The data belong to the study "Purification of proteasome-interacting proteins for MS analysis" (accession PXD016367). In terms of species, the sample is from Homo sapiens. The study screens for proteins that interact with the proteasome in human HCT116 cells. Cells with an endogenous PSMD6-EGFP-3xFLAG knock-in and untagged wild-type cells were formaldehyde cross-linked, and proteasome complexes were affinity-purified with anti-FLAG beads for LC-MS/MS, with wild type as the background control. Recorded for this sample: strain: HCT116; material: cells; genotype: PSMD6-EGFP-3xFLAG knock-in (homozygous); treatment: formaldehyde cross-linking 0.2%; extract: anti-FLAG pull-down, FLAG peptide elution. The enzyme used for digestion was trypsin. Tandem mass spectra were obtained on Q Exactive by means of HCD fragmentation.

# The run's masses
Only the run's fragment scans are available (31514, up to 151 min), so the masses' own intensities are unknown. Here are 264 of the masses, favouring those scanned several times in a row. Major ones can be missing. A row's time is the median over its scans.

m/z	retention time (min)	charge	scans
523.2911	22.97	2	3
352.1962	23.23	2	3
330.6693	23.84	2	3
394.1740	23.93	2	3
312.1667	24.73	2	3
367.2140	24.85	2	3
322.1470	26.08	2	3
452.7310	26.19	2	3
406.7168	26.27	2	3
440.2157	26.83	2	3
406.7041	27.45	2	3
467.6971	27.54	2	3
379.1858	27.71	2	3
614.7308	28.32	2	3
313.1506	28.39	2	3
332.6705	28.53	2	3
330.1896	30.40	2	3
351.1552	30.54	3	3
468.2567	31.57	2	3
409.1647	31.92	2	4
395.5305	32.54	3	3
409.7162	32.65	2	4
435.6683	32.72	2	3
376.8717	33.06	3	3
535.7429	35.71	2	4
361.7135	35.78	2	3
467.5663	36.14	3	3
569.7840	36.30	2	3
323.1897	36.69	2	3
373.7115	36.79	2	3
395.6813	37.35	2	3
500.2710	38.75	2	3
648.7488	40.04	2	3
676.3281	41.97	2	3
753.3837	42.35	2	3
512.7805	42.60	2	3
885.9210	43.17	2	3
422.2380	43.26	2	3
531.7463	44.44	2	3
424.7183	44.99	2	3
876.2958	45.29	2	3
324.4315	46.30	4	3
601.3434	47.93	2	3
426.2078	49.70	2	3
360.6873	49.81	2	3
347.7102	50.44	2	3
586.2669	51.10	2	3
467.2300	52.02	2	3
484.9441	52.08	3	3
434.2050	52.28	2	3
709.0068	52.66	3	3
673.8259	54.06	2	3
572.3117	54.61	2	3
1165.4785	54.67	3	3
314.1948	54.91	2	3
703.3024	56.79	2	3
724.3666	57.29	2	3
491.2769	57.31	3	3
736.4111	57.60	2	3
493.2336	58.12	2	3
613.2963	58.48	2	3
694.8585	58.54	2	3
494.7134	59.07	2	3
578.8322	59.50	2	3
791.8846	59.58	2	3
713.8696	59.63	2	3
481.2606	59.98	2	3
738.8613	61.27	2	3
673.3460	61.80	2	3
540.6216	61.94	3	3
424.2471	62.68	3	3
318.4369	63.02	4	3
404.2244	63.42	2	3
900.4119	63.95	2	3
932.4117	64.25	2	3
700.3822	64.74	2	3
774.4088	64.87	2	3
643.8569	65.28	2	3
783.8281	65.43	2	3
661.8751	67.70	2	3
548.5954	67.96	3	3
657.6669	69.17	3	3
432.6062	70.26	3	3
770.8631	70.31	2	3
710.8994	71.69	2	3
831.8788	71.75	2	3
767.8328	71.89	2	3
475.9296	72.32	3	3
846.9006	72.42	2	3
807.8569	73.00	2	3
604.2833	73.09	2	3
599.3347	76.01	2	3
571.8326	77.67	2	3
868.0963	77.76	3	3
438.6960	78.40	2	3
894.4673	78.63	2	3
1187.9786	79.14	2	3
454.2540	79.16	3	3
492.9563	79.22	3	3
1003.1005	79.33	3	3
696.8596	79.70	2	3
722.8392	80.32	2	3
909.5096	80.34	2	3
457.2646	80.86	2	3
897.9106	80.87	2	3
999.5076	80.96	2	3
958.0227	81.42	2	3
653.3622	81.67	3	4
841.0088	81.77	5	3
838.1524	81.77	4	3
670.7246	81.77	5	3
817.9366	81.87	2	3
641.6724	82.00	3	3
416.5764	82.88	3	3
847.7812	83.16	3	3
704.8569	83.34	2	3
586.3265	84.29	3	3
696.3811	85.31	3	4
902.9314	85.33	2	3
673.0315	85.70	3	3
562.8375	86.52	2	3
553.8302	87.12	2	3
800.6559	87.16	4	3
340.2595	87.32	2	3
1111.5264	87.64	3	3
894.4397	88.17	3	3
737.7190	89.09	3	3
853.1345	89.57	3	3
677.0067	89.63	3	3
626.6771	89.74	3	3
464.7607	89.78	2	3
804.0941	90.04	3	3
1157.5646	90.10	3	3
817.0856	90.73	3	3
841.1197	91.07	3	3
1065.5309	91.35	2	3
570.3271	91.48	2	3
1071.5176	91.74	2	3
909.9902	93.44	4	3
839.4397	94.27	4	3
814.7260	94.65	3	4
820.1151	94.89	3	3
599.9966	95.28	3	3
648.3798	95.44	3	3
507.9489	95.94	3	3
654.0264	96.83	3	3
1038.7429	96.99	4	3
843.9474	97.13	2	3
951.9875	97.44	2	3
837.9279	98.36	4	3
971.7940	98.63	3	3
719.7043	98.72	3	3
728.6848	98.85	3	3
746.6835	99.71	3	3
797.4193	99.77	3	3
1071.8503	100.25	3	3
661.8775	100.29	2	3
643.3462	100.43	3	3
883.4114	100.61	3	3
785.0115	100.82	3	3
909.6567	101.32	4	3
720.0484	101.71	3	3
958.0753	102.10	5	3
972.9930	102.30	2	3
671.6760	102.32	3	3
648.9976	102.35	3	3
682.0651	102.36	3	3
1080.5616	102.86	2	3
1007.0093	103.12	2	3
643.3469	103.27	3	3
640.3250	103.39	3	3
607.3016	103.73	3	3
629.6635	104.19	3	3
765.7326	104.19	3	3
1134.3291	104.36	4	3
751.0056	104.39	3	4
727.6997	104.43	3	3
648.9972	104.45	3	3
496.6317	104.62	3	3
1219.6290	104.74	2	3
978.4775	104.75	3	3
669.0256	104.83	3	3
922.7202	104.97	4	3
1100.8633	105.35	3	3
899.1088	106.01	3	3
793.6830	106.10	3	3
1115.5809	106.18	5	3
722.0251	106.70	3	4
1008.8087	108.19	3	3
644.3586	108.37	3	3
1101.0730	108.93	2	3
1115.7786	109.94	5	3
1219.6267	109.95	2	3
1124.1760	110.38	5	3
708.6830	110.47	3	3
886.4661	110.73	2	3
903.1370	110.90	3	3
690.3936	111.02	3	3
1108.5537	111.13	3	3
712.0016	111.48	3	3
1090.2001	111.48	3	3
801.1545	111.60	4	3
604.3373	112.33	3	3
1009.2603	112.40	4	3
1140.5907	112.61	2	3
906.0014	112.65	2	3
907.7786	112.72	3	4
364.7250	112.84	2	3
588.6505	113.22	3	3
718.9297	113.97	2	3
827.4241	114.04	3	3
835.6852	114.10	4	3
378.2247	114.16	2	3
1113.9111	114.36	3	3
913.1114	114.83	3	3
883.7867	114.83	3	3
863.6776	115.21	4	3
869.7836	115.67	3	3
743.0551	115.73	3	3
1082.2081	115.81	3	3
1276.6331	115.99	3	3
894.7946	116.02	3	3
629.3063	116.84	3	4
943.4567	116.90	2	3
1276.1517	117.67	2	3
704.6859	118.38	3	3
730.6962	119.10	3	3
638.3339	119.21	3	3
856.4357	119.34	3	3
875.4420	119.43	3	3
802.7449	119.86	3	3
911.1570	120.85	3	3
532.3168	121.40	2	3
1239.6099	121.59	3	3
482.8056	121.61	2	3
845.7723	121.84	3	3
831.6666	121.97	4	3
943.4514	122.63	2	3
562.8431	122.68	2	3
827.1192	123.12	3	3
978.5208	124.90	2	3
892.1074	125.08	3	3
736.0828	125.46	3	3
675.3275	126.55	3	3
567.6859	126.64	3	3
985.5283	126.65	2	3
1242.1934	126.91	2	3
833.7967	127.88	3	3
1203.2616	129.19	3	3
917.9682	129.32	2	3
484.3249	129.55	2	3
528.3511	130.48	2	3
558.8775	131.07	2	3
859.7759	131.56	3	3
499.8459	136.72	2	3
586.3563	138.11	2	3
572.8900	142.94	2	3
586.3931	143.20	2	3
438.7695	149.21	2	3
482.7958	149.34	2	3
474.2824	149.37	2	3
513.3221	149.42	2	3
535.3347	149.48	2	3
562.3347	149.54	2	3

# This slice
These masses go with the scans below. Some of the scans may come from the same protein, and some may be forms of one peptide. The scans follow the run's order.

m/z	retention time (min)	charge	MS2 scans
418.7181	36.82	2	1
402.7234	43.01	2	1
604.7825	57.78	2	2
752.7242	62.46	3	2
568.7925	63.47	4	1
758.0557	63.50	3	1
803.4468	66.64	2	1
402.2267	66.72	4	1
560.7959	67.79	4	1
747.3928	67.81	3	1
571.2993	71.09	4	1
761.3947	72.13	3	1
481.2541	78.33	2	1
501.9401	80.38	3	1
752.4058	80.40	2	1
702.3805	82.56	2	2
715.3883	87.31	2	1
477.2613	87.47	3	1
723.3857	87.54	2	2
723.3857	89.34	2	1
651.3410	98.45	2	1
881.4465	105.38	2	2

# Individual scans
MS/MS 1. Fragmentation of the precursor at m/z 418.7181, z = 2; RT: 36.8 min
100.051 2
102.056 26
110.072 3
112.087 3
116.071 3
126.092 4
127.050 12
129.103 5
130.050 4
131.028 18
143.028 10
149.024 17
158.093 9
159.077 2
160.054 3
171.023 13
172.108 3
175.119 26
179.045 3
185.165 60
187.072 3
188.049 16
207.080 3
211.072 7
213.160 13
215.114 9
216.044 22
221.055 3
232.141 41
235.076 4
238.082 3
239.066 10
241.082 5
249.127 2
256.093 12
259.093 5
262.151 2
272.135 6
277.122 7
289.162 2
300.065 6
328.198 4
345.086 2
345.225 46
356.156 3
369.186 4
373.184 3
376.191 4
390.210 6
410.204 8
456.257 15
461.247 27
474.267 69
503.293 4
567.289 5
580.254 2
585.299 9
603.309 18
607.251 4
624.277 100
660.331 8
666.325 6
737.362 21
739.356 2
Candidate sequences:
#1 VIM[Dioxidation]ATNR (weak, 45%)
#2 VLM[Dioxidation]ATNR (weak, 45%)
These differ only by I and L, which have the same mass.
From: 26S proteasome regulatory subunit 7 (PSMC2, P35998) (or a close relative)
Fragment matches, assuming the first: 112.087 is R-NH3 immonium | 158.093 is y1-NH3 | 175.119 is y1 | 185.165 is a2 | 213.160 is b2 | 272.135 is y2-NH3 | 289.162 is y2 | 369.186 is y6²⁺ | 373.184 is y3-NH3 | 376.191 is b3 | 390.210 is y3 | 410.204 is precursor-NH3²⁺ | 461.247 is y4 | 607.251 is y5-NH3 | 624.277 is y5 | 737.362 is y6

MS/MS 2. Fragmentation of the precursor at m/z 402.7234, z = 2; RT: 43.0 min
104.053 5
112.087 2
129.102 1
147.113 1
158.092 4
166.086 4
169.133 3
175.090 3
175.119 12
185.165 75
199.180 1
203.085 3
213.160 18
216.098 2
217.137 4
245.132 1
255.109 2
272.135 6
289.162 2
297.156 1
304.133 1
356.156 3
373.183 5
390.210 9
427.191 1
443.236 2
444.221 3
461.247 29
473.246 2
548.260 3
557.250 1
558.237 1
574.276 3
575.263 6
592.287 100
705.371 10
Candidate sequences:
#1 VIMATNR (weak, 50%)
#2 VLMATNR (weak, 50%)
These differ only by I and L, which have the same mass.
From: 26S proteasome regulatory subunit 7 (PSMC2, P35998) (or a close relative)
Fragment matches, assuming the first: 104.053 is M immonium | 112.087 is R-NH3 immonium | 158.092 is y1-NH3 | 175.090 is internal MA-CO | 175.119 is y1 | 185.165 is a2 | 203.085 is internal MA | 213.160 is b2 | 216.098 is internal TN | 217.137 is internal IM-CO | 245.132 is internal IM | 272.135 is y2-NH3 | 289.162 is y2 | 304.133 is internal MAT | 373.183 is y3-NH3 | 390.210 is y3 | 443.236 is y4-H2O | 444.221 is y4-NH3 | 461.247 is y4 | 574.276 is y5-H2O | 575.263 is y5-NH3 | 592.287 is y5 | 705.371 is y6

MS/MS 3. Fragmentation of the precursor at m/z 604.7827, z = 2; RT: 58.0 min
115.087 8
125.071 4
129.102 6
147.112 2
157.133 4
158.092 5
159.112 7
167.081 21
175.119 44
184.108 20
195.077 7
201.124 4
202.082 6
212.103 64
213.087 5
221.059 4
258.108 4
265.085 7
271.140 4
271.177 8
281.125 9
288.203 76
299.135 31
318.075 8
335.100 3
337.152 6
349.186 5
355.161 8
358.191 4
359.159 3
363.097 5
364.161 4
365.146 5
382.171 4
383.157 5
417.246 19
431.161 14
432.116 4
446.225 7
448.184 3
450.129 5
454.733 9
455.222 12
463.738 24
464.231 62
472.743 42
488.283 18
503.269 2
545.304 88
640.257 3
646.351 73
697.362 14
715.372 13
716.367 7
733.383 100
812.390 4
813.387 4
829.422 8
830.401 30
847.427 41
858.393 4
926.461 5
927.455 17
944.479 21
Candidate sequences:
#1 LC[Trioxidation]PNSTGAEIR (strong, 90%)
From: 26S proteasome regulatory subunit 7 (PSMC2, P35998)
Fragment matches: 158.092 is y1-NH3 | 175.119 is y1 | 184.108 is internal PN-CO | 202.082 is internal NS | 212.103 is internal PN | 258.108 is internal GAE | 265.085 is b2 | 271.177 is y2-NH3 | 281.125 is internal PNS-H2O | 288.203 is y2 | 299.135 is internal PNS | 358.191 is y7-H2O²⁺ | 359.159 is internal TGAE | 363.097 is internal C[Trioxidation]PN | 417.246 is y3 | 450.129 is internal C[Trioxidation]PNS | 463.738 is y9-H2O²⁺ | 464.231 is y9-NH3²⁺ | 472.743 is y9²⁺ | 488.283 is y4 | 545.304 is y5 | 646.351 is y6 | 715.372 is y7-H2O | 733.383 is y7 | 829.422 is y8-H2O | 830.401 is y8-NH3 | 847.427 is y8 | 926.461 is y9-H2O | 927.455 is y9-NH3 | 944.479 is y9

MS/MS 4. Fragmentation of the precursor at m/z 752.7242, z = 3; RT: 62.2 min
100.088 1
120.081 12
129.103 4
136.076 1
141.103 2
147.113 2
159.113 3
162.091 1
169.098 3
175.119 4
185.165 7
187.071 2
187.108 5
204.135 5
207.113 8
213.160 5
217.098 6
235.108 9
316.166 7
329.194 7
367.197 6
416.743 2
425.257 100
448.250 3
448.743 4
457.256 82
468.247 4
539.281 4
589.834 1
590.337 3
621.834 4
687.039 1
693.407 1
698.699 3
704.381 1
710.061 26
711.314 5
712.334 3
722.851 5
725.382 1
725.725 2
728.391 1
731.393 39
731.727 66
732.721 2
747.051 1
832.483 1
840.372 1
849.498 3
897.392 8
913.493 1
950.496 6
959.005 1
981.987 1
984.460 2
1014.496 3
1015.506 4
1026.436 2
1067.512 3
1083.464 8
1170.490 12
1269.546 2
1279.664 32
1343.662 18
Candidate sequences:
#1 VLM[Oxidation]ATNRPDTLDPALM[Oxidation]RPGR (strong, 90%)
From: 26S proteasome regulatory subunit 7 (PSMC2, P35998)
Fragment matches: 175.119 is y1 | 185.165 is a2 | 213.160 is b2 | 329.194 is y3 | 425.257 is y8-CH4SO²⁺ | 448.743 is y8-NH3²⁺ | 457.256 is y8²⁺ | 589.834 is y11-CH4SO²⁺ | 621.834 is y11²⁺ | 728.391 is y6-NH3 | 731.393 is precursor-CH4SO³⁺ | 731.727 is precursor-CH4SO³⁺+i | 747.051 is precursor-NH3³⁺ | 1014.496 is b9 | 1279.664 is b12-CH4SO | 1343.662 is b12
Probable second peptide in the scan: FSVSGEGEGDATYGK (2+, m/z 752.33): 147.113 is y1 | 204.135 is y2 | 235.108 is b2 | 367.197 is y3 | 468.247 is y4 | 539.281 is y5 | 840.372 is y8 | 897.392 is y9 | 1026.436 is y10 | 1083.464 is y11 | 1170.490 is y12

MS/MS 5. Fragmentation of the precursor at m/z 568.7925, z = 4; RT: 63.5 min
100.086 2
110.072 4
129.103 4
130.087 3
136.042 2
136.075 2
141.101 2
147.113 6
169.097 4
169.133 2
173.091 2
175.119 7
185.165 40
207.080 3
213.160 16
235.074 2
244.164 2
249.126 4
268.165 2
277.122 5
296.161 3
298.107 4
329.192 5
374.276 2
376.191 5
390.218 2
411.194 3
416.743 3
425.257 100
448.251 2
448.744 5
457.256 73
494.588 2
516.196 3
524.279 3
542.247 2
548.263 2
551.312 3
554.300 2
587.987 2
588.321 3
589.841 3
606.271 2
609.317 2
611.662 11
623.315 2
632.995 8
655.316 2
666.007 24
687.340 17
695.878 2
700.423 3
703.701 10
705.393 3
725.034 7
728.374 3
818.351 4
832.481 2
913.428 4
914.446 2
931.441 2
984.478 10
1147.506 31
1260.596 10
Candidate sequences:
#1 VLM[Dioxidation]ATNRPDTLDPALM[Oxidation]RPGR (very weak, 35%)
From: 26S proteasome regulatory subunit 7 (PSMC2, P35998), if the peptide is right
Fragment matches: 175.119 is y1 | 185.165 is a2 | 213.160 is b2 | 329.192 is y3 | 376.191 is b3 | 425.257 is y8-CH4SO²⁺ | 448.744 is y8-NH3²⁺ | 457.256 is y8²⁺ | 542.247 is internal PDTLD | 609.317 is y16³⁺ | 632.995 is y17³⁺ | 687.340 is y18³⁺ | 725.034 is y19³⁺

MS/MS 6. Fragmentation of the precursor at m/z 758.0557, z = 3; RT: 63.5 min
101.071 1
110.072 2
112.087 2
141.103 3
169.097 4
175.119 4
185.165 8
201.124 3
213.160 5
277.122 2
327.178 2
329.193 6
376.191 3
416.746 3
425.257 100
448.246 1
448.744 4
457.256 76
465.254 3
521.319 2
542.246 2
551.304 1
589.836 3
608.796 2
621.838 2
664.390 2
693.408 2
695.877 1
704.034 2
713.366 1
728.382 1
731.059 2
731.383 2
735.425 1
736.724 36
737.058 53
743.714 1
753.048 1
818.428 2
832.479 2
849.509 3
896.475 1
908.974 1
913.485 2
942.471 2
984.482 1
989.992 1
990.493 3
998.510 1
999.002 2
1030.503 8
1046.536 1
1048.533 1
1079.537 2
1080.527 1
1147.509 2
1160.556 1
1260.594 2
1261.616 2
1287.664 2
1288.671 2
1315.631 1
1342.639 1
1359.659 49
Candidate sequences:
#1 VLM[Dioxidation]ATNRPDTLDPALM[Oxidation]RPGR (very weak, 35%)
From: 26S proteasome regulatory subunit 7 (PSMC2, P35998), if the peptide is right
Fragment matches: 112.087 is R-NH3 immonium | 175.119 is y1 | 185.165 is a2 | 213.160 is b2 | 329.193 is y3 | 376.191 is b3 | 425.257 is y8-CH4SO²⁺ | 448.744 is y8-NH3²⁺ | 457.256 is y8²⁺ | 542.246 is internal PDTLD | 589.836 is y11-CH4SO²⁺ | 621.838 is y11²⁺ | 728.382 is y6-NH3 | 736.724 is precursor-CH4SO³⁺ | 737.058 is precursor-CH4SO³⁺+i | 818.428 is b7 | 849.509 is y8-CH4SO | 896.475 is y8-NH3 | 913.485 is y16²⁺ | 1030.503 is b9 | 1342.639 is b12-NH3 | 1359.659 is b12

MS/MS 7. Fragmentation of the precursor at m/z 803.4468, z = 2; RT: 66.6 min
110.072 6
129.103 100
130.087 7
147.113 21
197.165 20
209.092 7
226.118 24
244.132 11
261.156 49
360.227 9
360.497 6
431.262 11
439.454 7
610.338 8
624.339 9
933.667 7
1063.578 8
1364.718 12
Candidate sequences:
#1 KIATEKDFLEAVNK (strong, 90%)
From: 26S proteasome regulatory subunit 7 (PSMC2, P35998)
Fragment matches: 129.103 is y1-H2O | 130.087 is y1-NH3 | 147.113 is y1 | 244.132 is y2-NH3 | 261.156 is y2 | 360.227 is y3 | 431.262 is y4 | 1063.578 is y9 | 1364.718 is y12

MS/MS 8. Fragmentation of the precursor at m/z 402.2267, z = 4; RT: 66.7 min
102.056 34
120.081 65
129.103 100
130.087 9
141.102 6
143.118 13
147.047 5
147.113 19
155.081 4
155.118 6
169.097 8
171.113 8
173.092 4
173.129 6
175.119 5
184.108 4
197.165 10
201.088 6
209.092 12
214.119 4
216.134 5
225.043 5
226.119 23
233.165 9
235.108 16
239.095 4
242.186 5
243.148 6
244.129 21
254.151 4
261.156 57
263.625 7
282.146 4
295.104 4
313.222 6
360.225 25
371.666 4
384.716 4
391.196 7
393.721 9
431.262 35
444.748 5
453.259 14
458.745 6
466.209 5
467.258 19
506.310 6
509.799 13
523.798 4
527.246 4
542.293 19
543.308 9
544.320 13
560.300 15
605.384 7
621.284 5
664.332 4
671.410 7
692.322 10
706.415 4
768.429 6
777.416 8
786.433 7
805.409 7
The same neutral mass as scan 7, in a different charge state and at about the same time. Recurring here: scan 7's y1, y2, y3 and y4.
Candidate sequences:
#1 KIATEKDFLEAVNK (very strong, 99%)
From: 26S proteasome regulatory subunit 7 (PSMC2, P35998)
Fragment matches: 102.056 is E immonium | 120.081 is F immonium | 129.103 is y1-H2O | 130.087 is y1-NH3 | 143.118 is internal AV-CO | 147.113 is y1 | 155.081 is internal AT-H2O | 171.113 is internal AV | 173.092 is internal AT | 201.088 is internal EA | 214.119 is internal VN | 216.134 is y4²⁺ | 242.186 is b2 | 243.148 is y2-H2O | 244.129 is y2-NH3 | 261.156 is y2 | 313.222 is b3 | 360.225 is y3 | 384.716 is b7-H2O²⁺ | 391.196 is internal KDF | 393.721 is b7²⁺ | 431.262 is y4 | 458.745 is b8-NH3²⁺ | 467.258 is b8²⁺ | 523.798 is b9²⁺ | 542.293 is y5-H2O | 560.300 is y5 | 671.410 is b6 | 768.429 is b7-H2O | 786.433 is b7

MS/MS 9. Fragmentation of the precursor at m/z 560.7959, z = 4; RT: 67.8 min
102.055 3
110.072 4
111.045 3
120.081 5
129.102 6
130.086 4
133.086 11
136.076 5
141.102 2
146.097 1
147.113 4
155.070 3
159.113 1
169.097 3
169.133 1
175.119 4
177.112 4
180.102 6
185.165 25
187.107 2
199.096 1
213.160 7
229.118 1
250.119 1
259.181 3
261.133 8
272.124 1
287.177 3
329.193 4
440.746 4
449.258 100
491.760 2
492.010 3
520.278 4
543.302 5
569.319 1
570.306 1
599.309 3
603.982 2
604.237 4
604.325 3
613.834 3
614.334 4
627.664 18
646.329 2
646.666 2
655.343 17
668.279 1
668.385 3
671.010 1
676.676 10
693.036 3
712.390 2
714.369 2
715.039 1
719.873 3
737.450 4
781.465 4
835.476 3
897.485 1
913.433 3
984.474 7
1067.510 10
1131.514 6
Against scan 4, the neutral mass is about 16.00 Da lighter. The peaks in common include that scan's b2, y1 and y3. Shifted by that mass, divided by the ion's charge: scan 4's y8²⁺ to 449.258, y11²⁺ to 613.834.
Candidate sequences:
#1 VLM[Oxidation]ATNRPDTLDPALMRPGR (very strong, 99%)
From: 26S proteasome regulatory subunit 7 (PSMC2, P35998)
Fragment matches: 141.102 is internal PA-CO | 169.097 is internal PA | 175.119 is y1 | 185.165 is a2 | 213.160 is b2 | 229.118 is internal LD | 329.193 is y3 | 440.746 is y8-NH3²⁺ | 449.258 is y8²⁺ | 569.319 is internal PALMR | 570.306 is y15³⁺ | 599.309 is y5-NH3 | 603.982 is y16³⁺ | 613.834 is y11²⁺ | 614.334 is y11²⁺+i | 627.664 is y17³⁺ | 646.329 is b6 | 676.676 is y18³⁺ | 712.390 is y6-NH3 | 714.369 is y19³⁺ | 719.873 is y13²⁺ | 835.476 is b8-CH4SO

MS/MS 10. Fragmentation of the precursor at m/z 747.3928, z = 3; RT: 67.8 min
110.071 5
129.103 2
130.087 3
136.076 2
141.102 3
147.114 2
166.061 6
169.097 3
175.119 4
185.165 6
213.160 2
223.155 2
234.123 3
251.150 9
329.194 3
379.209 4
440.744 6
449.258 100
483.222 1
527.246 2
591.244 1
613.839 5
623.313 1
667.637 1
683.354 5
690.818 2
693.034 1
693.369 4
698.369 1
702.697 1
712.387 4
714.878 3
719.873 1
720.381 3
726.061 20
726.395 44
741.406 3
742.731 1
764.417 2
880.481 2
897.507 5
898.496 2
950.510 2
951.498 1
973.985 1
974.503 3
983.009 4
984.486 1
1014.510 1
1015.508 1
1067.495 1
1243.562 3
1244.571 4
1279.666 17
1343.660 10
The same neutral mass as scan 9, at another charge and at about the same time. The peaks in common include that scan's b2, y1, y3, y8²⁺, y11²⁺ and y13²⁺.
Candidate sequences:
#1 VLM[Oxidation]ATNRPDTLDPALMRPGR (strong, 90%)
From: 26S proteasome regulatory subunit 7 (PSMC2, P35998)
Fragment matches: 141.102 is internal PA-CO | 169.097 is internal PA | 175.119 is y1 | 185.165 is a2 | 213.160 is b2 | 329.194 is y3 | 440.744 is y8-NH3²⁺ | 449.258 is y8²⁺ | 613.839 is y11²⁺ | 712.387 is y6-NH3 | 719.873 is y13²⁺ | 726.061 is precursor-CH4SO³⁺ | 726.395 is precursor-CH4SO³⁺+i | 880.481 is y8-NH3 | 897.507 is y8 | 950.510 is b9-CH4SO | 1014.510 is b9 | 1015.508 is b9+i | 1279.666 is b12-CH4SO | 1343.660 is b12

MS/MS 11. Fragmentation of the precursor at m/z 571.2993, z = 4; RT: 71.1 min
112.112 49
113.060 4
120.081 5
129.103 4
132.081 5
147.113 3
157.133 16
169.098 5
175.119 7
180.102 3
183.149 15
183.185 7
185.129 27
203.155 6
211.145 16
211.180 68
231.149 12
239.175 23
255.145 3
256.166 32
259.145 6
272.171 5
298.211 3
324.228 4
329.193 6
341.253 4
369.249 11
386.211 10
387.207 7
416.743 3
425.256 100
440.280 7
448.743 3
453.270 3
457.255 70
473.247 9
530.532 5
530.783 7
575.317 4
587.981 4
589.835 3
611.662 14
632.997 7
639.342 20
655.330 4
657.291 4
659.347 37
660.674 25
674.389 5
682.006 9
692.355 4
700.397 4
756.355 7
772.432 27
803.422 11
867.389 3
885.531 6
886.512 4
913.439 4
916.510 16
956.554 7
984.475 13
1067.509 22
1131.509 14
Candidate sequences: none found

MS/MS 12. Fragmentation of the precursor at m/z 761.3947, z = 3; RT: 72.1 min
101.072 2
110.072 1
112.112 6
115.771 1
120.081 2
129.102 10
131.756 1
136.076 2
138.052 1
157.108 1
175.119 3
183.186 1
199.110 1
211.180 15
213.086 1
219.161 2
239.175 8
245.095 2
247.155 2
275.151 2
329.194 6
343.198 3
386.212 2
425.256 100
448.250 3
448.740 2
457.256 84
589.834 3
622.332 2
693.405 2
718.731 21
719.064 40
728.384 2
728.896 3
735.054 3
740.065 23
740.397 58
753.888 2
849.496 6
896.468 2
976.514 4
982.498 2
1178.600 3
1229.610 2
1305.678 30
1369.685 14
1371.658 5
Candidate sequences: unassigned

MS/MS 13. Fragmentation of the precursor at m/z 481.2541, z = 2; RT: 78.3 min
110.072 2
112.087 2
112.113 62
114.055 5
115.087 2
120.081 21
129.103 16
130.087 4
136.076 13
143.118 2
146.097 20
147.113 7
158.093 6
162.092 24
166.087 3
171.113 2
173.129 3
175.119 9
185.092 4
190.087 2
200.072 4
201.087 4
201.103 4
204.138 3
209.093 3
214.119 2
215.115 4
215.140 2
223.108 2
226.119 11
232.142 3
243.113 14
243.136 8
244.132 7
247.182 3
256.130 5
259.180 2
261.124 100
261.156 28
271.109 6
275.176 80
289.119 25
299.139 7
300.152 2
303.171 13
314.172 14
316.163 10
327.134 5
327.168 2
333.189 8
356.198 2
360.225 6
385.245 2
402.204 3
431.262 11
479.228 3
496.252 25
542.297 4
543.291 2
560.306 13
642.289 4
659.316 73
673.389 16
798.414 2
Compared with scan 8, the neutral mass is about 644.38 Da lighter. The peaks in common include that scan's y1, y2, y3, y4 and y5.
Candidate sequences:
#1 [Delta:H(2)C(2)]-DFLEAVNK (strong, 85%)
From: 26S proteasome regulatory subunit 7 (PSMC2, P35998)
Fragment matches: 114.055 is a1 | 120.081 is F immonium | 129.103 is y1-H2O | 130.087 is y1-NH3 | 147.113 is y1 | 244.132 is y2-NH3 | 261.124 is a2 | 261.156 is y2 | 271.109 is b2-H2O | 289.119 is b2 | 314.172 is internal LEA | 360.225 is y3 | 402.204 is b3 | 431.262 is y4 | 542.297 is y5-H2O | 560.306 is y5 | 673.389 is y6

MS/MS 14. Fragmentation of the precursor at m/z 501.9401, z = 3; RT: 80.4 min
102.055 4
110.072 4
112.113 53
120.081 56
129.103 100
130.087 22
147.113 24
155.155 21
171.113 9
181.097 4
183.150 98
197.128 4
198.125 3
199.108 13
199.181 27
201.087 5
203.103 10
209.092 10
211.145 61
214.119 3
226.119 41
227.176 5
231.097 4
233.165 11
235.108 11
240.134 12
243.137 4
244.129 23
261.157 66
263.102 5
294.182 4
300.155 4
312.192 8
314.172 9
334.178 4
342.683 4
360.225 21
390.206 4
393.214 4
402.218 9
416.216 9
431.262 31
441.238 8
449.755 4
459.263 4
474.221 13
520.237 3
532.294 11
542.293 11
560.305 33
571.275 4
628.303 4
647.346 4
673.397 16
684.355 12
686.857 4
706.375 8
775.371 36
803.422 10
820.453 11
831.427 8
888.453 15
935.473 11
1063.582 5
Against scan 13, this peptide measures about 542.30 Da heavier. The peaks in common include scan 13's y1, y2, y3, y4 and y5. Shifted by that mass: scan 13's b2 to 831.427 (b7 here).
Candidate sequences:
#1 [Delta:H(2)C(2)]-IATEKDFLEAVNK (strong, 85%)
From: 26S proteasome regulatory subunit 7 (PSMC2, P35998)
Fragment matches: 102.055 is E immonium | 112.113 is a1 | 120.081 is F immonium | 129.103 is y1-H2O | 130.087 is y1-NH3 | 147.113 is y1 | 171.113 is internal AV | 183.150 is a2 | 201.087 is internal EA | 203.103 is internal TE-CO | 211.145 is b2 | 214.119 is internal VN | 231.097 is internal TE | 235.108 is internal DF-CO | 243.137 is internal LE | 244.129 is y2-NH3 | 261.157 is y2 | 263.102 is internal DF | 294.182 is b3-H2O | 300.155 is internal EAV | 312.192 is b3 | 314.172 is internal LEA | 342.683 is b6²⁺ | 360.225 is y3 | 390.206 is internal FLE | 402.218 is y7-NH3²⁺ | 416.216 is b7²⁺ | 431.262 is y4 | 441.238 is b4 | 474.221 is internal TEKD | 532.294 is y9²⁺ | 542.293 is y5-H2O | 560.305 is y5 | 684.355 is b6 | 820.453 is y7 | 831.427 is b7 | 1063.582 is y9

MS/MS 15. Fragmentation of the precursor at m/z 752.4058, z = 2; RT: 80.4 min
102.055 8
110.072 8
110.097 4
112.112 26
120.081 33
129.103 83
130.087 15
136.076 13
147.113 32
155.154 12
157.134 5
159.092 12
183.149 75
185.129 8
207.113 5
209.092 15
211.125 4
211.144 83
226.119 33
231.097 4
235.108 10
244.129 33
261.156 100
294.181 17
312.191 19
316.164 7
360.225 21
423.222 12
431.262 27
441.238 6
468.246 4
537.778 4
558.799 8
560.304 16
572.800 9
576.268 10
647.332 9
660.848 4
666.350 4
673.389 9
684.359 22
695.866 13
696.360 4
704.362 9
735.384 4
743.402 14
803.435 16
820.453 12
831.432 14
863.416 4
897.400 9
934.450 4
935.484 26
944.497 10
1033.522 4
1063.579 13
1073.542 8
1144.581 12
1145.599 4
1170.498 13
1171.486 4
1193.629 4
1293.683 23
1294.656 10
The same neutral mass as scan 14, in a different charge state and at about the same time. The peaks in common include that scan's b7, y1, y2, y3, y4, y5, y7 and y9.
Candidate sequences:
#1 [Delta:H(2)C(2)]-IATEKDFLEAVNK (moderate, 70%)
From: 26S proteasome regulatory subunit 7 (PSMC2, P35998), if the peptide is right
Fragment matches: 102.055 is E immonium | 112.112 is a1 | 120.081 is F immonium | 129.103 is y1-H2O | 130.087 is y1-NH3 | 147.113 is y1 | 183.149 is a2 | 211.144 is b2 | 231.097 is internal TE | 244.129 is y2-NH3 | 261.156 is y2 | 294.181 is b3-H2O | 312.191 is b3 | 360.225 is y3 | 423.222 is b4-H2O | 431.262 is y4 | 441.238 is b4 | 468.246 is y8²⁺ | 560.304 is y5 | 572.800 is b10²⁺ | 647.332 is y11²⁺ | 666.350 is b6-H2O | 673.389 is y6 | 684.359 is b6 | 743.402 is precursor-H2O²⁺ | 803.435 is y7-NH3 | 820.453 is y7 | 831.432 is b7 | 935.484 is y8 | 944.497 is b8 | 1063.579 is y9 | 1073.542 is b9 | 1144.581 is b10 | 1293.683 is y11

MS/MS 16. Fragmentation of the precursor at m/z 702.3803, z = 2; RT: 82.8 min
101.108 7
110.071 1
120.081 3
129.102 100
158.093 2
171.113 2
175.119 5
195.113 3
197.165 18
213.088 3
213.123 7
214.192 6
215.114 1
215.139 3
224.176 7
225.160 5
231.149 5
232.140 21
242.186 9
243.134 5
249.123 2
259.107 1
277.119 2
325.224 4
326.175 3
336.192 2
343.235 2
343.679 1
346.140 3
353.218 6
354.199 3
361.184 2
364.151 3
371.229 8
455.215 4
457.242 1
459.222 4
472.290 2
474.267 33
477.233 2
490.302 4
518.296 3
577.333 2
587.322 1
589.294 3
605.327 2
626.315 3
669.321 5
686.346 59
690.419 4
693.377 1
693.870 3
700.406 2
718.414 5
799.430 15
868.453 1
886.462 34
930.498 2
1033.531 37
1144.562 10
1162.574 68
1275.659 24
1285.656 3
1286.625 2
Candidate sequences:
#1 KIEFSLPDLEGR (very strong, 99%)
From: 26S proteasome regulatory subunit 7 (PSMC2, P35998)
Fragment matches: 101.108 is a1 | 120.081 is F immonium | 158.093 is y1-NH3 | 175.119 is y1 | 213.088 is internal PD | 214.192 is a2 | 215.114 is y2-NH3 | 215.139 is internal IE-CO | 224.176 is b2-H2O | 225.160 is b2-NH3 | 232.140 is y2 | 242.186 is b2 | 243.134 is internal IE | 249.123 is internal EF-CO | 259.107 is internal EF-H2O | 277.119 is internal EF | 343.235 is a3 | 343.679 is y6²⁺ | 346.140 is internal EFS-H2O | 353.218 is b3-H2O | 354.199 is b3-NH3 | 361.184 is y3 | 364.151 is internal EFS | 371.229 is b3 | 455.215 is internal PDLE | 457.242 is y4-NH3 | 474.267 is y4 | 477.233 is internal IEFS | 490.302 is a4 | 518.296 is b4 | 577.333 is a5 | 587.322 is b5-H2O | 589.294 is y5 | 605.327 is b5 | 669.321 is y6-NH3 | 686.346 is y6 | 690.419 is a6 | 693.377 is precursor-H2O²⁺ | 693.870 is precursor-NH3²⁺ | 700.406 is b6-H2O | 718.414 is b6 | 799.430 is y7 | 868.453 is y8-H2O | 886.462 is y8 | 930.498 is b8 | 1033.531 is y9 | 1144.562 is y10-H2O | 1162.574 is y10 | 1275.659 is y11

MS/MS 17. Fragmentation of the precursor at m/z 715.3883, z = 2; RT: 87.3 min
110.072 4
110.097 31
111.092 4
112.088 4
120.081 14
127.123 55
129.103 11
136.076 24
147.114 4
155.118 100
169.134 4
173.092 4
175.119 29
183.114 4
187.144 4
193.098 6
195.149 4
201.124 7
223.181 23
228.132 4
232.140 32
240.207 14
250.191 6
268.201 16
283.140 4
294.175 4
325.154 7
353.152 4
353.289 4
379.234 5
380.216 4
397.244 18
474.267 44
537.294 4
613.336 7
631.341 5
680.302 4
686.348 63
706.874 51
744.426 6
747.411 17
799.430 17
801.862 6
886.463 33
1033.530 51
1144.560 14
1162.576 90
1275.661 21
Compared with scan 16, the neutral mass is about 26.02 Da heavier. Shared peaks include that scan's y2, y4, y6, y7, y8, y9, y10 and y11. Shifted by that mass: that scan's b2 to 268.201, b3 to 397.244, b5 to 631.341, b6 to 744.426.
Candidate sequences:
#1 [Delta:H(2)C(2)]-KIEFSLPDLEGR (strong, 90%)
From: 26S proteasome regulatory subunit 7 (PSMC2, P35998)
Fragment matches: 112.088 is R-NH3 immonium | 120.081 is F immonium | 127.123 is a1 | 155.118 is b1 | 175.119 is y1 | 183.114 is internal SL-H2O | 201.124 is internal SL | 232.140 is y2 | 240.207 is a2 | 250.191 is b2-H2O | 268.201 is b2 | 379.234 is b3-H2O | 380.216 is b3-NH3 | 397.244 is b3 | 474.267 is y4 | 613.336 is b5-H2O | 631.341 is b5 | 686.348 is y6 | 706.874 is precursor-NH3²⁺ | 744.426 is b6 | 799.430 is y7 | 886.463 is y8 | 1033.530 is y9 | 1144.560 is y10-H2O | 1162.576 is y10 | 1275.661 is y11

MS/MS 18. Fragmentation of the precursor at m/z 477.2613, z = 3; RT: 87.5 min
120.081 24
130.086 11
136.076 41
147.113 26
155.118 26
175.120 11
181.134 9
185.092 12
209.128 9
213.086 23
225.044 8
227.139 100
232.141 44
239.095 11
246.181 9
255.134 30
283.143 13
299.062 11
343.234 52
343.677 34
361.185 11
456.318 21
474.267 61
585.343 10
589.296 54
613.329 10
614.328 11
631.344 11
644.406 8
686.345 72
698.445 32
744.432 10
The same neutral mass as scan 17, in a different charge state and at about the same time. The peaks in common include that scan's b1, b5, b6, y1, y2, y4 and y6.
Candidate sequences:
#1 [Delta:H(2)C(2)]-KIEFSLPDLEGR (strong, 90%)
From: 26S proteasome regulatory subunit 7 (PSMC2, P35998)
Fragment matches: 120.081 is F immonium | 155.118 is b1 | 175.120 is y1 | 185.092 is internal PD-CO | 213.086 is internal PD | 232.141 is y2 | 343.677 is y6²⁺ | 361.185 is y3 | 474.267 is y4 | 589.296 is y5 | 613.329 is b5-H2O | 614.328 is b5-NH3 | 631.344 is b5 | 686.345 is y6 | 744.432 is b6

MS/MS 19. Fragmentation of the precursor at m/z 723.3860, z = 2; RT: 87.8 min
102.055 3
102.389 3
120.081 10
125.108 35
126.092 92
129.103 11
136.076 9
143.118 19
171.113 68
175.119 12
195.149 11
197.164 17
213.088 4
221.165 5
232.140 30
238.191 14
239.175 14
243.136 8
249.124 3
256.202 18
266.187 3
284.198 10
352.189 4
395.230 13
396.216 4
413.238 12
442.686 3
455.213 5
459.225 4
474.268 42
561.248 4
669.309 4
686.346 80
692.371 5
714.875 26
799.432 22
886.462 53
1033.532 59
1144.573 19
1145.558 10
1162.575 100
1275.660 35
Relative to scan 16, the neutral mass is about 42.01 Da heavier. Recurring here: that scan's y2, y4, y6, y7, y8, y9, y10 and y11. Shifted by that mass: that scan's b2 to 284.198, b3 to 413.238.
Candidate sequences:
#1 [Acetyl]-KIEFSLPDLEGR (strong, 90%)
From: 26S proteasome regulatory subunit 7 (PSMC2, P35998)
Fragment matches: 102.055 is E immonium | 120.081 is F immonium | 143.118 is a1 | 171.113 is b1 | 175.119 is y1 | 213.088 is internal PD | 232.140 is y2 | 243.136 is internal IE | 256.202 is a2 | 266.187 is b2-H2O | 284.198 is b2 | 395.230 is b3-H2O | 396.216 is b3-NH3 | 413.238 is b3 | 455.213 is internal PDLE | 474.268 is y4 | 686.346 is y6 | 714.875 is precursor-NH3²⁺ | 799.432 is y7 | 886.462 is y8 | 1033.532 is y9 | 1144.573 is y10-H2O | 1145.558 is y10-NH3 | 1162.575 is y10 | 1275.660 is y11

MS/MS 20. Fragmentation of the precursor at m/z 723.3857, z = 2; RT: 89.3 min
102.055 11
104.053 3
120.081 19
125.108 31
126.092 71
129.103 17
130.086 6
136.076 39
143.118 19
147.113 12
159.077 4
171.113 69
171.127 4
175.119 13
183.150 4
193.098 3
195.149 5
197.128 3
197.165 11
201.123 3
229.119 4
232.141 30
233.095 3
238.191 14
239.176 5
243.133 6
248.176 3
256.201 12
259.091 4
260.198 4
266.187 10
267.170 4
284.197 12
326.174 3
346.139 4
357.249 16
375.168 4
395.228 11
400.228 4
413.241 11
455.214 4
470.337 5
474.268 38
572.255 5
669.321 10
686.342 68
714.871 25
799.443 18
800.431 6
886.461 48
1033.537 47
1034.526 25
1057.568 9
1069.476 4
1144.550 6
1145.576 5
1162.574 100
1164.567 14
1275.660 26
The same precursor as scan 19, but 2 min later. The peaks in common include scan 19's y1, y2, y4, y6, y8, y9, y10 and y11.
Candidate sequences:
#1 [Acetyl]-KIEFSLPDLEGR (strong, 90%)
From: 26S proteasome regulatory subunit 7 (PSMC2, P35998)
Fragment matches: 102.055 is E immonium | 120.081 is F immonium | 143.118 is a1 | 171.113 is b1 | 175.119 is y1 | 201.123 is internal SL | 229.119 is internal DL | 232.141 is y2 | 243.133 is internal IE | 256.201 is a2 | 266.187 is b2-H2O | 267.170 is b2-NH3 | 284.197 is b2 | 395.228 is b3-H2O | 413.241 is b3 | 455.214 is internal PDLE | 474.268 is y4 | 669.321 is y6-NH3 | 686.342 is y6 | 714.871 is precursor-NH3²⁺ | 886.461 is y8 | 1033.537 is y9 | 1162.574 is y10 | 1275.660 is y11

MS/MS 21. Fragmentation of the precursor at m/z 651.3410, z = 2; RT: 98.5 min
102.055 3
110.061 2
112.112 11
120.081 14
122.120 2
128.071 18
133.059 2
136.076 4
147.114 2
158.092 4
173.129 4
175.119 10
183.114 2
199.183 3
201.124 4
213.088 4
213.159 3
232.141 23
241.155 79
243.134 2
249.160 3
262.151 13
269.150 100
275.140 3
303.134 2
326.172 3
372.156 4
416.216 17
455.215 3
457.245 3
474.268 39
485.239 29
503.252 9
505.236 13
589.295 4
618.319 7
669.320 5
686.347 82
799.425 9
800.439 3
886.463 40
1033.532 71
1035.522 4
Compared with scan 17, this peptide measures about 128.09 Da lighter. Shared peaks include that scan's y1, y2, y4, y6, y7, y8 and y9. Moved by the same mass: that scan's b3 to 269.150 (b2 here), b5 to 503.252 (b4 here).
Candidate sequences:
#1 [Delta:H(2)C(2)]-IEFSLPDLEGR (strong, 90%)
From: 26S proteasome regulatory subunit 7 (PSMC2, P35998)
Fragment matches: 102.055 is E immonium | 112.112 is a1 | 120.081 is F immonium | 158.092 is y1-NH3 | 173.129 is internal SL-CO | 175.119 is y1 | 183.114 is internal SL-H2O | 201.124 is internal SL | 213.088 is internal PD | 232.141 is y2 | 241.155 is a2 | 243.134 is internal LE | 269.150 is b2 | 326.172 is internal LPD | 416.216 is b3 | 455.215 is internal PDLE | 457.245 is y4-NH3 | 474.268 is y4 | 485.239 is b4-H2O | 503.252 is b4 | 589.295 is y5 | 669.320 is y6-NH3 | 686.347 is y6 | 799.425 is y7 | 886.463 is y8 | 1033.532 is y9

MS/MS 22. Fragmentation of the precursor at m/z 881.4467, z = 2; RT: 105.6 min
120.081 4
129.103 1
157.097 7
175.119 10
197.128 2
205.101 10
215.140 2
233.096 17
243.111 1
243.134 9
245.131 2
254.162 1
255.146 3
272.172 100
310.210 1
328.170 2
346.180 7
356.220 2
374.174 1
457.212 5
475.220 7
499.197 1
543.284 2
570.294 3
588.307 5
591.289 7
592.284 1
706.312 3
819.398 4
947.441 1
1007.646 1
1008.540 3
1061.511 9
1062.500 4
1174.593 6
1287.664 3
Candidate sequences:
#1 TMLELINQLDGFDPR (very strong, 99%)
From: 26S proteasome regulatory subunit 7 (PSMC2, P35998)
Fragment matches: 120.081 is F immonium | 175.119 is y1 | 205.101 is a2 | 215.140 is internal LE-CO | 233.096 is b2 | 243.111 is internal NQ | 243.134 is internal LE | 245.131 is internal ML | 254.162 is y2-H2O | 255.146 is y2-NH3 | 272.172 is y2 | 328.170 is b3-H2O | 346.180 is b3 | 356.220 is internal LEL | 374.174 is internal MLE | 457.212 is b4-H2O | 475.220 is b4 | 570.294 is b5-H2O | 588.307 is b5 | 591.289 is y5 | 706.312 is y6 | 819.398 is y7 | 1061.511 is y9 | 1174.593 is y10 | 1287.664 is y11

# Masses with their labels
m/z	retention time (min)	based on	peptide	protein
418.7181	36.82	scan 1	VIM[Dioxidation]ATNR (I or L uncertain)	PSMC2 (or a close relative)
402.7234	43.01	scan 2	VIMATNR (I or L uncertain)	PSMC2 (or a close relative)
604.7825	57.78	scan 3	LC[Trioxidation]PNSTGAEIR	PSMC2
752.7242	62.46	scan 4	VLM[Oxidation]ATNRPDTLDPALM[Oxidation]RPGR	PSMC2
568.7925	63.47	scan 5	VLM[Dioxidation]ATNRPDTLDPALM[Oxidation]RPGR (only a guess)	PSMC2, if the peptide is right
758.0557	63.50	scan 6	VLM[Dioxidation]ATNRPDTLDPALM[Oxidation]RPGR (only a guess)	PSMC2, if the peptide is right
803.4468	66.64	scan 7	KIATEKDFLEAVNK	PSMC2
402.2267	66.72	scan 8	KIATEKDFLEAVNK	PSMC2
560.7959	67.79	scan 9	VLM[Oxidation]ATNRPDTLDPALMRPGR	PSMC2
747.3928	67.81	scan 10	VLM[Oxidation]ATNRPDTLDPALMRPGR	PSMC2
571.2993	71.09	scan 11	unknown	-
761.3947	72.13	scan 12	unknown	-
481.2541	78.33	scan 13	[Delta:H(2)C(2)]-DFLEAVNK	PSMC2
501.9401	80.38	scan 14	[Delta:H(2)C(2)]-IATEKDFLEAVNK	PSMC2
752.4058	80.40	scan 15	[Delta:H(2)C(2)]-IATEKDFLEAVNK (uncertain)	PSMC2, if the peptide is right
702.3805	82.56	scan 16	KIEFSLPDLEGR	PSMC2
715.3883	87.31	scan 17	[Delta:H(2)C(2)]-KIEFSLPDLEGR	PSMC2
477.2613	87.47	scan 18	[Delta:H(2)C(2)]-KIEFSLPDLEGR	PSMC2
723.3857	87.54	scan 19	[Acetyl]-KIEFSLPDLEGR	PSMC2
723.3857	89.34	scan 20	[Acetyl]-KIEFSLPDLEGR	PSMC2
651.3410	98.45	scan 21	[Delta:H(2)C(2)]-IEFSLPDLEGR	PSMC2
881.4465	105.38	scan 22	TMLELINQLDGFDPR	PSMC2

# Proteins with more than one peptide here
- Scans 1, 2, 3, 4, 7, 8, 9, 10, 13, 14, 16, 17, 18, 19, 20, 21 and 22: 9 peptides of 26S proteasome regulatory subunit 7 (PSMC2, P35998). These scans cover residues 298-312, 317-336, 340-351, 376-386 and 402-415 of its 433 residues. 1 of the peptides could also come from a close relative. Scans 5, 6 and 15 may belong here too.